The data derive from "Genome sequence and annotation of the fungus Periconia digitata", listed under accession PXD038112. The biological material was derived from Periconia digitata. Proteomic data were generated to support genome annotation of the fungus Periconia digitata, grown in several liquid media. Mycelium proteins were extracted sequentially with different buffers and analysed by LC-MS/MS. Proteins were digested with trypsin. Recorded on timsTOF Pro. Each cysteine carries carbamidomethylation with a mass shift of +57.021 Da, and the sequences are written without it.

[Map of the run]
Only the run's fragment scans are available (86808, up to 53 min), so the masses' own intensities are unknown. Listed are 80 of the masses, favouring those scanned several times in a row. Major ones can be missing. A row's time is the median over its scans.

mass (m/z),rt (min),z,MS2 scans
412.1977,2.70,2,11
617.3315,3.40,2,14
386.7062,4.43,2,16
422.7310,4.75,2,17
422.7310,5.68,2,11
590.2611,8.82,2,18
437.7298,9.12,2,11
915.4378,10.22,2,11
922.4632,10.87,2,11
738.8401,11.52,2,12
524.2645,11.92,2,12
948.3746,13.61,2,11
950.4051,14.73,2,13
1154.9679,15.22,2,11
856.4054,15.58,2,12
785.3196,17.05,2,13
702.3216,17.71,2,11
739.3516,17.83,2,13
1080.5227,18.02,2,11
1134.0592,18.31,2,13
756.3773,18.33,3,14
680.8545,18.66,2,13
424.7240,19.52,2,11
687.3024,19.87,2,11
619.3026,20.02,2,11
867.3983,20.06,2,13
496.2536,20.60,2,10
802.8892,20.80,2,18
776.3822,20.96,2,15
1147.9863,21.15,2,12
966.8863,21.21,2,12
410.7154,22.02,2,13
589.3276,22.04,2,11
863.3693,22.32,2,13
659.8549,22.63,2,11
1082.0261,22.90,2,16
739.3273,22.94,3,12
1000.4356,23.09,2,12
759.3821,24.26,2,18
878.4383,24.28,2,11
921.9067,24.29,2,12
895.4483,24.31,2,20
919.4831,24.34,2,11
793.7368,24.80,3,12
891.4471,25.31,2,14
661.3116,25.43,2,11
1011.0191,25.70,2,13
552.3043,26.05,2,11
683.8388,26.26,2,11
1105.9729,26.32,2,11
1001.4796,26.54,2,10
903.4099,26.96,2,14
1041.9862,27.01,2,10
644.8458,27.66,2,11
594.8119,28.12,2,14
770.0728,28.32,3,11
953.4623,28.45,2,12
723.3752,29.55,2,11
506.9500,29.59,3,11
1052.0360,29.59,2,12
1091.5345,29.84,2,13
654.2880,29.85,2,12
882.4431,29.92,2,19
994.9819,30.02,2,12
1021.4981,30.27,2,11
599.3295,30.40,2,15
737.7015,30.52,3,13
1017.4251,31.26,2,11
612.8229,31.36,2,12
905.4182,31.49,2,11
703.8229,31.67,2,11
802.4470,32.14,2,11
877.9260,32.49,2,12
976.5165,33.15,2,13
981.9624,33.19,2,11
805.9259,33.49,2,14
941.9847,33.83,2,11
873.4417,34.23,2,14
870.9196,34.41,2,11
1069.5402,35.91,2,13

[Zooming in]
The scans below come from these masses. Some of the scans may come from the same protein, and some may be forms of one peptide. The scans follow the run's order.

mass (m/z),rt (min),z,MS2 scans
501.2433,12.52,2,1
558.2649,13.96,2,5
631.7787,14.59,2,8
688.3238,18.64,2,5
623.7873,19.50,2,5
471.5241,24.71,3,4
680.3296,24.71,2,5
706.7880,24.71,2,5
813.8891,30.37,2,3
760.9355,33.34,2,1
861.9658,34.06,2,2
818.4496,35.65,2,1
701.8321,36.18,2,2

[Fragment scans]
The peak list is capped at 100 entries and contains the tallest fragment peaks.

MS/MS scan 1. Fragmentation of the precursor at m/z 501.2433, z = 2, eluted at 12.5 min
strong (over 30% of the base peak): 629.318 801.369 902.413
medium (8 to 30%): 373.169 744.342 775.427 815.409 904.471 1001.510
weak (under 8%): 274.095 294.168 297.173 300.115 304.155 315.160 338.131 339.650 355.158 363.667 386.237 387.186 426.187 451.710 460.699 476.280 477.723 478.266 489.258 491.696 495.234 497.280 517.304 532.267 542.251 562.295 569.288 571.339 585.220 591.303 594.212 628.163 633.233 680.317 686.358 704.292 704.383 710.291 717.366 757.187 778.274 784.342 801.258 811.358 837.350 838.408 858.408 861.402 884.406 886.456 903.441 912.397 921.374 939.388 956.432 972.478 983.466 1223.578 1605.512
Ion assignments:
304.155 → y2 +ER
532.267 → y4 +ID
629.318 → y5 +P
315.160 → y5²⁺
744.342 → y6 +D
801.369 → y7 +G
902.413 → y8 +T
451.710 → y8²⁺
373.169 → b4
363.667 → y6-H2O²⁺
784.342 → y7-NH3
884.406 → y8-H2O
355.158 → b4-H2O
680.317 → b7-H2O
Best match: VTGDPIDER, 99%
Source protein: ATP synthase subunit beta (PDIGIT_LOCUS4140, A0A9W4U8R2)

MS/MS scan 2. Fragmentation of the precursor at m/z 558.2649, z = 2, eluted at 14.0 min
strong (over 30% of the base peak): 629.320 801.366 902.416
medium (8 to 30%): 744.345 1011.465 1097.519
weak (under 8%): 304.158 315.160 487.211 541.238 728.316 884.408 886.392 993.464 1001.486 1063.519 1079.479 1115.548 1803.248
Compared with scan 1, this peptide measures about 114.04 Da heavier. Recurring here: that scan's y2, y5, y6, y7 and y8. Moved by the same mass: that scan's b4 to 487.211 (b5 here).
Ion assignments:
304.158 → y2 +ER
629.320 → y5 +PID
744.345 → y6 +D
801.366 → y7 +G
902.416 → y8 +T
1001.486 → y9 +V
315.160 → b3 +NVT
487.211 → b5 +GD
884.408 → y8-H2O
Best match: NVTGDPIDER, 99%
Source protein: ATP synthase subunit beta (PDIGIT_LOCUS4140, A0A9W4U8R2)

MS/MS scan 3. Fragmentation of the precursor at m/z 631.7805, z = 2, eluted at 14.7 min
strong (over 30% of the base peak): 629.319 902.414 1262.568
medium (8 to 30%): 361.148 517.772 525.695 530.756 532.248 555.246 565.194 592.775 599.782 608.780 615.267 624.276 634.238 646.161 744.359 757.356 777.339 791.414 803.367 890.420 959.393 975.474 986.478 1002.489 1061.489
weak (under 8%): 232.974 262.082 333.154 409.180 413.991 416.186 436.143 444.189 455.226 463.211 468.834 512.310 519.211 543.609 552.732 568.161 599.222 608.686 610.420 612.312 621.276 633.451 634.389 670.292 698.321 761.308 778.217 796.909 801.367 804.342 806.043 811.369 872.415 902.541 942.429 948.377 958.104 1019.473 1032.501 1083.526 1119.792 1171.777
Compared with scan 2, the neutral mass is about 147.03 Da heavier. Recurring here: that scan's y5, y6, y7 and y8. Moved by the same mass: that scan's b5 to 634.238 (b6 here).
Ion assignments:
629.319 → y5
744.359 → y6 +D
801.367 → y7 +G
902.414 → y8 +T
262.082 → b2 +M(ox)N
361.148 → b3 +V
519.211 → b5 +TG
634.238 → b6 +D
959.393 → b9 +PID
444.189 → b4-H2O
333.154 → a3
599.782 → precursor-CH4SO²⁺
Best match: M(ox)NVTGDPIDER, 99%
Source protein: ATP synthase subunit beta (PDIGIT_LOCUS4140, A0A9W4U8R2)

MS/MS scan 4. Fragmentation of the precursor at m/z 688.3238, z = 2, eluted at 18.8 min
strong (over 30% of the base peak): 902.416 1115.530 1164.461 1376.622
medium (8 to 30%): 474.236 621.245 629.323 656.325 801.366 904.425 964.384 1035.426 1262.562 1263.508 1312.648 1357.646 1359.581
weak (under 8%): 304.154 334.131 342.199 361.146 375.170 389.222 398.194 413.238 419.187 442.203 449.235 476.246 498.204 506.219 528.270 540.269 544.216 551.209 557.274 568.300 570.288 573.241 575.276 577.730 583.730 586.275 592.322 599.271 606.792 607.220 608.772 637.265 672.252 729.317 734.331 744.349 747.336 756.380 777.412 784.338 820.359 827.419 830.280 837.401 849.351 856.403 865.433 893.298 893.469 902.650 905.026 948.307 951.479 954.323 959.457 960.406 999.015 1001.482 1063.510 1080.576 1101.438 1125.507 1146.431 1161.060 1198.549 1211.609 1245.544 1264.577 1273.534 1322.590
Against scan 3, this peptide measures about 113.09 Da heavier. Shared peaks include scan 3's y5, y6, y7 and y8. Moved by the same mass: that scan's b2 to 375.170 (b3 here), b3 to 474.236 (b4 here), b6 to 747.336 (b7 here).
Ion assignments:
419.187 → y3 +DER
629.323 → y5 +PI
744.349 → y6 +D
801.366 → y7 +G
902.416 → y8 +T
1001.482 → y9 +V
1115.530 → y10 +N
1262.562 → y11 +M(ox)
375.170 → b3 +IM(ox)N
474.236 → b4 +V
575.276 → b5 +T
747.336 → b7 +GD
784.338 → y7-NH3
1245.544 → y11-NH3
557.274 → b5-H2O
729.317 → b7-H2O
893.469 → b9-CH4SO
656.325 → precursor-CH4SO²⁺
Best match: IM(ox)NVTGDPIDER, 99%
Source protein: ATP synthase subunit beta (PDIGIT_LOCUS4140, A0A9W4U8R2)

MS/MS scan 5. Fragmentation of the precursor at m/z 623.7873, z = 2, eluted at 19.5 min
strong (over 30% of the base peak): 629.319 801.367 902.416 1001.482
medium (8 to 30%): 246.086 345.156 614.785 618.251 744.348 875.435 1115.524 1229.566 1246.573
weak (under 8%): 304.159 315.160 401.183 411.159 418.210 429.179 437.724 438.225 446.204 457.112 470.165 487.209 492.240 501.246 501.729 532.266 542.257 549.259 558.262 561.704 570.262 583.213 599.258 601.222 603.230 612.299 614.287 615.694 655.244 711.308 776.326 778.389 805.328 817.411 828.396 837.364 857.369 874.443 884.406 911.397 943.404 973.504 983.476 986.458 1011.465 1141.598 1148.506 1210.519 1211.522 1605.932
Compared with scan 3, this peptide measures about 15.99 Da lighter. The peaks in common include that scan's y5, y6, y7 and y8. Shifted by that mass: scan 3's b3 to 345.156, b6 to 618.251, b9 to 943.404.
Ion assignments:
304.159 → y2 +ER
532.266 → y4 +ID
629.319 → y5 +P
315.160 → y5²⁺
744.348 → y6 +D
801.367 → y7 +G
401.183 → y7²⁺
902.416 → y8 +T
1001.482 → y9 +V
501.246 → y9²⁺
1115.524 → y10 +N
558.262 → y10²⁺
246.086 → b2 +MN
345.156 → b3 +V
446.204 → b4 +T
618.251 → b6 +GD
828.396 → b8 +PI
943.404 → b9 +D
612.299 → y5-NH3
884.406 → y8-H2O
983.476 → y9-H2O
492.240 → y9-H2O²⁺
549.259 → y10-H2O²⁺
429.179 → b4-NH3
601.222 → b6-NH3
418.210 → a4
614.785 → precursor-H2O²⁺
Best match: MNVTGDPIDER, 99%
Source protein: ATP synthase subunit beta (PDIGIT_LOCUS4140, A0A9W4U8R2)

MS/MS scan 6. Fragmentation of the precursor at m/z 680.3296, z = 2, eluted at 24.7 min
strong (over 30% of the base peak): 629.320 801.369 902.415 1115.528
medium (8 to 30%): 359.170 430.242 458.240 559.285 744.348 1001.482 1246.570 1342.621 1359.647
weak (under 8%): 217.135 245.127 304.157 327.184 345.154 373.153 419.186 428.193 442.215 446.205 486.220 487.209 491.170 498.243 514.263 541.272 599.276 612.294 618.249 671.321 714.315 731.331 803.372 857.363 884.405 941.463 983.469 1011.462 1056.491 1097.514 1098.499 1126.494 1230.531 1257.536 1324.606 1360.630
Against scan 4, this peptide measures about 15.99 Da lighter. Recurring here: that scan's y3, y5, y6, y7, y8, y9 and y10. Shifted by that mass: scan 4's b4 to 458.240, b5 to 559.285, b7 to 731.331, y11 to 1246.570.
Ion assignments:
304.157 → y2 +ER
419.186 → y3 +D
629.320 → y5 +PI
744.348 → y6 +D
801.369 → y7 +G
902.415 → y8 +T
1001.482 → y9 +V
1115.528 → y10 +N
1246.570 → y11 +M
245.127 → b2 +IM
359.170 → b3 +N
458.240 → b4 +V
559.285 → b5 +T
731.331 → b7 +GD
941.463 → b9 +PI
1056.491 → b10 +D
514.263 → y4-H2O
612.294 → y5-NH3
884.405 → y8-H2O
983.469 → y9-H2O
1097.514 → y10-H2O
1098.499 → y10-NH3
541.272 → b5-H2O
599.276 → b6-NH3
714.315 → b7-NH3
217.135 → a2
430.242 → a4
671.321 → precursor-H2O²⁺
1359.647 → precursor
345.154 → int MNV
446.205 → int MNVT
Best match: IMNVTGDPIDER, 99%
Source protein: ATP synthase subunit beta (PDIGIT_LOCUS4140, A0A9W4U8R2)

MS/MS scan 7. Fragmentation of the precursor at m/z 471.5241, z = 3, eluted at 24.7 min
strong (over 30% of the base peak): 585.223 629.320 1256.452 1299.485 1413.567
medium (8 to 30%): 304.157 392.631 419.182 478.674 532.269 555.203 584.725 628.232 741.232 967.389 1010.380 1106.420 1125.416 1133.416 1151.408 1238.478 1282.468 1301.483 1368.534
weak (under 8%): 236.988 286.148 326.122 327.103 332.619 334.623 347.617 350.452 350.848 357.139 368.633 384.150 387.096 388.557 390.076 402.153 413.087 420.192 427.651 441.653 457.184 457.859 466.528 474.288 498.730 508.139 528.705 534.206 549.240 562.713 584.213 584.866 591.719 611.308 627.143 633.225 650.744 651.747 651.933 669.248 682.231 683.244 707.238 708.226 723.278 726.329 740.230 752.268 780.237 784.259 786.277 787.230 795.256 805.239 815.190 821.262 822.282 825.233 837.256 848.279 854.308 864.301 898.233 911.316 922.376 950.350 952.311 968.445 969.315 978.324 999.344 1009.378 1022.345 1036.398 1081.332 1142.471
Against scan 6, the neutral mass is about 52.91 Da heavier. Recurring here: that scan's y2, y3 and y5. Moved by the same mass: scan 6's y11 to 1299.485.
Ion assignments:
304.157 → y2 +ER
419.182 → y3 +D
532.269 → y4 +I
629.320 → y5 +P
427.651 → y7²⁺ +GD(fe)
584.725 → y10²⁺ +NVT
1299.485 → y11 +M
784.259 → b7
1238.478 → b11
286.148 → y2-H2O
611.308 → y5-H2O
780.237 → y6-NH3
837.256 → y7-NH3
1036.398 → y9-H2O
1151.408 → y10-NH3
1282.468 → y11-NH3
Best match: IMNVTGDPIDER with an iron(III) ion in place of three protons (+52.911 Da); the site is not settled, 90%
Source protein: ATP synthase subunit beta (PDIGIT_LOCUS4140, A0A9W4U8R2)

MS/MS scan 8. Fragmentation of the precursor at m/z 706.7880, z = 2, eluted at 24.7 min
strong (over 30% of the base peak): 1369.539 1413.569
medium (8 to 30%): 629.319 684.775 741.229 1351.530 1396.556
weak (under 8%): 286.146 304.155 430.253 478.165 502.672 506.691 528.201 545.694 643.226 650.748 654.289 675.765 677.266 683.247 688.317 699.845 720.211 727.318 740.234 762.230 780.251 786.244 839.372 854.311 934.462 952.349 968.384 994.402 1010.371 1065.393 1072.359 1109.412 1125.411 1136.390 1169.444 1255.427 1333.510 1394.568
Ion assignments:
629.319 → y5
478.165 → y8²⁺ +TGD(fe)
994.402 → b9
1109.412 → b10 +D
286.146 → y2-H2O
780.251 → y6-NH3
Best match: IMNVTGDPIDER, carrying an iron(III) ion in place of three protons (+52.911 Da) at an undetermined site, 35%; or other, 65%
Source protein: ATP synthase subunit beta (PDIGIT_LOCUS4140, A0A9W4U8R2), if the peptide is right

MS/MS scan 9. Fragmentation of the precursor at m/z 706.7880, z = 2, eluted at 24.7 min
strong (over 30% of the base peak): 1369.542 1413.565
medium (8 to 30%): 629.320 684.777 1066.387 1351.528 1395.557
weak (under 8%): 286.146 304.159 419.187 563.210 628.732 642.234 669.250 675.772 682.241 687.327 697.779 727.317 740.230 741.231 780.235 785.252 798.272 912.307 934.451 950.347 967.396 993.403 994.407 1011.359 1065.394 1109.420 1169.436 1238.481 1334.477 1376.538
The same neutral mass and time as scan 7, whose b11, y2, y3 and y5 recur. So it is probably the same peptide, though this scan can't settle it alone.
Ion assignments: no assignments
Best match: no reliable match

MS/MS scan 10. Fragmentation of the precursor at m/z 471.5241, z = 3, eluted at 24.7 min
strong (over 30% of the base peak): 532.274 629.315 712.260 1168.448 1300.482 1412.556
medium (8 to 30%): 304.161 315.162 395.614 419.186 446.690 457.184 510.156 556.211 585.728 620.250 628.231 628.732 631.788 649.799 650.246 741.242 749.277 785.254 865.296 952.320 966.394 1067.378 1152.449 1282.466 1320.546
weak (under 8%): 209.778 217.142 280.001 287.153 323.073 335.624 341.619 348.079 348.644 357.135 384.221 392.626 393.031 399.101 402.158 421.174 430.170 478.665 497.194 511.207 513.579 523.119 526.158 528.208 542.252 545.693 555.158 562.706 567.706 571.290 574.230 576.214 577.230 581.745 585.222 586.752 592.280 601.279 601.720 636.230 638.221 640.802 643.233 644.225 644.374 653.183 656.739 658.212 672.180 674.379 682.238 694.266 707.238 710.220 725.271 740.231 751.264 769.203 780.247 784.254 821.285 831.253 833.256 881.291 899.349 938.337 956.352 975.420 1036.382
The same precursor as scan 7 and at about the same time. The peaks in common include that scan's b7, y2, y3, y4 and y5.
Ion assignments:
304.161 → y2 +ER
419.186 → y3 +D
532.274 → y4 +I
629.315 → y5 +P
315.162 → y5²⁺
1168.448 → y10
650.246 → y11²⁺ +M
784.254 → b7
881.291 → b8 +P
402.158 → y3-NH3
780.247 → y6-NH3
1036.382 → y9-H2O
576.214 → y10-NH3²⁺
1282.466 → y11-NH3
Best match: IMNVTGDPIDER plus an iron(III) ion in place of three protons (+52.911 Da), site not determined, 90%
Source protein: ATP synthase subunit beta (PDIGIT_LOCUS4140, A0A9W4U8R2)

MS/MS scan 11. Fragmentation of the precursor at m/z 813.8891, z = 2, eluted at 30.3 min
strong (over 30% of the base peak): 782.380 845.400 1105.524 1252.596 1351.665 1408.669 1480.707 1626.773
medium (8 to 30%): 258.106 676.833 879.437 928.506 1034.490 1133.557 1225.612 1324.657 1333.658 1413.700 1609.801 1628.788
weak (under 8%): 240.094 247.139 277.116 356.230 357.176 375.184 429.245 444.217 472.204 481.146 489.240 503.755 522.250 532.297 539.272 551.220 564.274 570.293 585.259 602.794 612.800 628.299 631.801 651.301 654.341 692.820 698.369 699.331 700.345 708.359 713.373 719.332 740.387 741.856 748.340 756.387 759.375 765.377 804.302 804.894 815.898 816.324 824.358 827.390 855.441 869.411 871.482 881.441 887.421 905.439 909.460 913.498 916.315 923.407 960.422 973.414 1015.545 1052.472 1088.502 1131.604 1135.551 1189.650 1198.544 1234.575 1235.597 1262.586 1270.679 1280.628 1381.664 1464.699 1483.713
Ion assignments:
375.184 → y3 +VEQ
522.250 → y4 +F
651.301 → y5 +E
748.340 → y6 +P
845.400 → y7 +P
960.422 → y8 +D
1198.544 → y10 +HT
1408.669 → y12 +PI
429.245 → b4
782.380 → b7 +HTD
879.437 → b8 +P
1105.524 → b10 +PE
1252.596 → b11 +F
1351.665 → b12 +V
1480.707 → b13 +E
258.106 → y2-H2O
357.176 → y3-H2O
827.390 → y7-H2O
1234.575 → b11-H2O
1333.658 → b12-H2O
804.894 → precursor-H2O²⁺
1626.773 → precursor
277.116 → int EF
564.274 → int PIHTD
570.293 → int PPEFV
699.331 → int PPEFVE
Best match: FAPIHTDPPEFVEQ, 99%
Source protein: ATP synthase subunit beta (PDIGIT_LOCUS4140, A0A9W4U8R2)

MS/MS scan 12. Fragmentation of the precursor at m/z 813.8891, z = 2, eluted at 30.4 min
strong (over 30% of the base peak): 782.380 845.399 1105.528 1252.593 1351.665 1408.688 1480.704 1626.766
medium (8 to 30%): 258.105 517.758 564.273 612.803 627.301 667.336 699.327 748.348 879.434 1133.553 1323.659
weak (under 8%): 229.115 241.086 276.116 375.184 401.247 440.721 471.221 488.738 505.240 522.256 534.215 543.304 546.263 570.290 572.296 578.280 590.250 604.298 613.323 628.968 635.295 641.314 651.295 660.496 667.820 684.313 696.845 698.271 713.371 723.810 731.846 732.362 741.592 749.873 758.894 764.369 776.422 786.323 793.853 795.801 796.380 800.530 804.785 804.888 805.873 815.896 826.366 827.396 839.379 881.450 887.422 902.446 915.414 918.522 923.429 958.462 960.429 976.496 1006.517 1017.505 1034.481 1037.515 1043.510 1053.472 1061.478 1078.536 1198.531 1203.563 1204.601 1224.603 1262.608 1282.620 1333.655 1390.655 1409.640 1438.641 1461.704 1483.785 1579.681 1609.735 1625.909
The same precursor as scan 11 and at about the same time. Recurring here: scan 11's b13, y3, y4, y5, y6, y7, y8 and y10.
Ion assignments:
276.116 → y2 +EQ
375.184 → y3 +V
522.256 → y4 +F
651.295 → y5 +E
748.348 → y6 +P
845.399 → y7 +P
960.429 → y8 +D
1061.478 → y9 +T
1198.531 → y10 +H
782.380 → b7
879.434 → b8 +P
976.496 → b9 +P
1105.528 → b10 +E
1252.593 → b11 +F
1351.665 → b12 +V
1480.704 → b13 +E
258.105 → y2-H2O
827.396 → y7-H2O
1390.655 → y12-H2O
1461.704 → y13-H2O
764.369 → b7-H2O
1333.655 → b12-H2O
667.336 → b12-H2O²⁺
731.846 → b13-H2O²⁺
1224.603 → a11
1323.659 → a12
804.888 → precursor-H2O²⁺
1626.766 → precursor
229.115 → int VE
471.221 → int PPEF
564.273 → int PIHTD
570.290 → int PPEFV
699.327 → int PPEFVE
Best match: FAPIHTDPPEFVEQ, 99%
Source protein: ATP synthase subunit beta (PDIGIT_LOCUS4140, A0A9W4U8R2)

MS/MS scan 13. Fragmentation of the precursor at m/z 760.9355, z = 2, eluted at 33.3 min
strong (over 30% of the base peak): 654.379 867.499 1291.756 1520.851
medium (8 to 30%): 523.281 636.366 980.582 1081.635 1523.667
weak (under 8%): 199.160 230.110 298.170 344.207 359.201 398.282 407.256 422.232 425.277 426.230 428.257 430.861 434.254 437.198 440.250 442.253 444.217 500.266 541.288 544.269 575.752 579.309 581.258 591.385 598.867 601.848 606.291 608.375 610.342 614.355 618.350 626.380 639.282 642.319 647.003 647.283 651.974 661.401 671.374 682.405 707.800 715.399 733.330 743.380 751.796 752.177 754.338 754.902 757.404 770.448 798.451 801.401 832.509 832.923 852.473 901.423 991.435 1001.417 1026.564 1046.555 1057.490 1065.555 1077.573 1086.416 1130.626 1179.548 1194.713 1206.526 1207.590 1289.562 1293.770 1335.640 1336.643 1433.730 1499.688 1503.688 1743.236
Ion assignments:
614.355 → y6
671.374 → y7 +G
770.448 → y8 +V
867.499 → y9 +P
434.254 → y9²⁺
980.582 → y10 +I
1081.635 → y11 +T
1194.713 → y12 +I
1291.756 → y13 +P
230.110 → b3 +TGA
440.250 → b5 +PI
541.288 → b6 +T
654.379 → b7 +I
428.257 → y4-H2O
422.232 → b5-H2O
523.281 → b6-H2O
636.366 → b7-H2O
832.509 → b9-H2O
626.380 → a7
Best match: TGAPITIPVGPATLGR, 99%
Source protein: ATP synthase subunit beta (PDIGIT_LOCUS4140, A0A9W4U8R2)

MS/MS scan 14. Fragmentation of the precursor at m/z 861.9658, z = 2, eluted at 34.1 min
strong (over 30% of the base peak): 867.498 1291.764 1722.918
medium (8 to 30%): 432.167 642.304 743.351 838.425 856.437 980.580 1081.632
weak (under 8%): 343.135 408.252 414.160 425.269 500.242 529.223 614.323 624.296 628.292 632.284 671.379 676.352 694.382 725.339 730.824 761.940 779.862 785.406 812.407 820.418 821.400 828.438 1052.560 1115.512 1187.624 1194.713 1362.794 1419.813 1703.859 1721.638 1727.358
Relative to scan 13, this peptide measures about 202.06 Da heavier. The peaks in common include scan 13's y7, y9, y10, y11, y12 and y13. Moved by the same mass: scan 13's b3 to 432.167 (b5 here), b5 to 642.304 (b7 here), b6 to 743.351 (b8 here), b7 to 856.437 (b9 here).
Ion assignments:
671.379 → y7
867.498 → y9 +PV
980.580 → y10 +I
1081.632 → y11 +T
1194.713 → y12 +I
1291.764 → y13 +P
1362.794 → y14 +A
1419.813 → y15 +G
432.167 → b5
529.223 → b6 +P
642.304 → b7 +I
743.351 → b8 +T
856.437 → b9 +I
1052.560 → b11 +PV
414.160 → b5-H2O
624.296 → b7-H2O
725.339 → b8-H2O
838.425 → b9-H2O
828.438 → a9
1722.918 → precursor
Best match: SDTGAPITIPVGPATLGR, 90%
Source protein: ATP synthase subunit beta (PDIGIT_LOCUS4140, A0A9W4U8R2)

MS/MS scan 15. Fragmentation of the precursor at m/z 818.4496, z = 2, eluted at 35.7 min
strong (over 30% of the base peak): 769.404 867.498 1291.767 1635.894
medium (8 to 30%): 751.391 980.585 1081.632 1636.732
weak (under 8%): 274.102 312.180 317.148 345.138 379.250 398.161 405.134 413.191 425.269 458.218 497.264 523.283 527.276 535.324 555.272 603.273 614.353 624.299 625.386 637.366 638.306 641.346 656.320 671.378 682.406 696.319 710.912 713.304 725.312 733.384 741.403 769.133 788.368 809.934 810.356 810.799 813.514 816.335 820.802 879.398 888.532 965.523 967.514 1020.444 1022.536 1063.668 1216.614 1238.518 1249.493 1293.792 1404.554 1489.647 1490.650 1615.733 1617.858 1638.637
Compared with scan 14, this peptide measures about 87.03 Da lighter. The peaks in common include that scan's y7, y9, y10, y11 and y13. Moved by the same mass: that scan's b5 to 345.138 (b4 here), b7 to 555.272 (b6 here), b8 to 656.320 (b7 here), b9 to 769.404 (b8 here), b11 to 965.523 (b10 here).
Ion assignments:
614.353 → y6
671.378 → y7 +G
867.498 → y9 +PV
980.585 → y10 +I
1081.632 → y11 +T
1291.767 → y13 +PI
274.102 → b3 +DTG
345.138 → b4 +A
555.272 → b6 +PI
656.320 → b7 +T
769.404 → b8 +I
965.523 → b10 +PV
1022.536 → b11 +G
638.306 → b7-H2O
751.391 → b8-H2O
527.276 → a6
809.934 → precursor-NH3²⁺
1635.894 → precursor
523.283 → int PVGPAT
Best match: DTGAPITIPVGPATLGR, 90%
Source protein: ATP synthase subunit beta (PDIGIT_LOCUS4140, A0A9W4U8R2)

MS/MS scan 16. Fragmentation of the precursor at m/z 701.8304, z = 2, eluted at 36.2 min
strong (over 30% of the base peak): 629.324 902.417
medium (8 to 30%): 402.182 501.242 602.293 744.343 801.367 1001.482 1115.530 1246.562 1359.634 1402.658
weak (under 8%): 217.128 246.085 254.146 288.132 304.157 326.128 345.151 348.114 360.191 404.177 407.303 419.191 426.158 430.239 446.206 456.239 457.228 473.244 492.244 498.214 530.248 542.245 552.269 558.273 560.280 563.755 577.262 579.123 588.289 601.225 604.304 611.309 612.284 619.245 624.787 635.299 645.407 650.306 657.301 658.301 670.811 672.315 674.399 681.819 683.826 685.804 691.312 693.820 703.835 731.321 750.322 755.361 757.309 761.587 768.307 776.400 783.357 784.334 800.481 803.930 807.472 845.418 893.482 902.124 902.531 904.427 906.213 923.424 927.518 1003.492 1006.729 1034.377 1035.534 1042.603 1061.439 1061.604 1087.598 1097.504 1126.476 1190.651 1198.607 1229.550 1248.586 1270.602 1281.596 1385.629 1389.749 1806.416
Against scan 6, the neutral mass is about 43.00 Da heavier. The peaks in common include scan 6's y3, y5, y6, y7, y8, y9, y10 and y11. Moved by the same mass: scan 6's b2 to 288.132, b3 to 402.182, b4 to 501.242, b5 to 602.293.
Ion assignments:
304.157 → y2 +ER
419.191 → y3 +D
629.324 → y5 +PI
744.343 → y6 +D
801.367 → y7 +G
902.417 → y8 +T
1001.482 → y9 +V
1115.530 → y10 +N
558.273 → y10²⁺
1246.562 → y11 +M
288.132 → b2 +(carb)-IM
402.182 → b3 +N
501.242 → b4 +V
602.293 → b5 +T
611.309 → y5-H2O
612.284 → y5-NH3
783.357 → y7-H2O
784.334 → y7-NH3
492.244 → y9-H2O²⁺
1097.504 → y10-H2O
1229.550 → y11-NH3
757.309 → b7-NH3
1402.658 → precursor
446.206 → int MNVT
Best match: (carb)-IMNVTGDPIDER, 85%; or other, 15%
Source protein: ATP synthase subunit beta (PDIGIT_LOCUS4140, A0A9W4U8R2)

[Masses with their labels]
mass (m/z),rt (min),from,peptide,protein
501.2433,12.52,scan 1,VTGDPIDER,ATP synthase subunit beta (A0A9W4U8R2)
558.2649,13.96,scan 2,NVTGDPIDER,ATP synthase subunit beta (A0A9W4U8R2)
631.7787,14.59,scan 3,M(ox)NVTGDPIDER,ATP synthase subunit beta (A0A9W4U8R2)
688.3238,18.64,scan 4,IM(ox)NVTGDPIDER,ATP synthase subunit beta (A0A9W4U8R2)
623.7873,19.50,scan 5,MNVTGDPIDER,ATP synthase subunit beta (A0A9W4U8R2)
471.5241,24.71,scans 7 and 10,"IMNVTGDPIDER plus an iron(III) ion in place of three protons (+52.911 Da), site not determined",ATP synthase subunit beta (A0A9W4U8R2)
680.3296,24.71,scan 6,IMNVTGDPIDER,ATP synthase subunit beta (A0A9W4U8R2)
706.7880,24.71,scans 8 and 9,IMNVTGDPIDER with an iron(III) ion in place of three protons (+52.911 Da); the site is not settled (only a guess),"ATP synthase subunit beta (A0A9W4U8R2), if the peptide is right"
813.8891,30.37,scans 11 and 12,FAPIHTDPPEFVEQ,ATP synthase subunit beta (A0A9W4U8R2)
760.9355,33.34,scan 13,TGAPITIPVGPATLGR,ATP synthase subunit beta (A0A9W4U8R2)
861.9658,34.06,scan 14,SDTGAPITIPVGPATLGR,ATP synthase subunit beta (A0A9W4U8R2)
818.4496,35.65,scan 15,DTGAPITIPVGPATLGR,ATP synthase subunit beta (A0A9W4U8R2)
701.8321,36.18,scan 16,(carb)-IMNVTGDPIDER,ATP synthase subunit beta (A0A9W4U8R2)

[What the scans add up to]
- Scans 1, 2, 3, 4, 5, 6, 7, 10, 11, 12, 13, 14, 15 and 16: 8 peptides of ATP synthase subunit beta (PDIGIT_LOCUS4140, A0A9W4U8R2). These scans cover residues 113-142 and 150-163 of its 516 residues. Scan 8 may belong here too.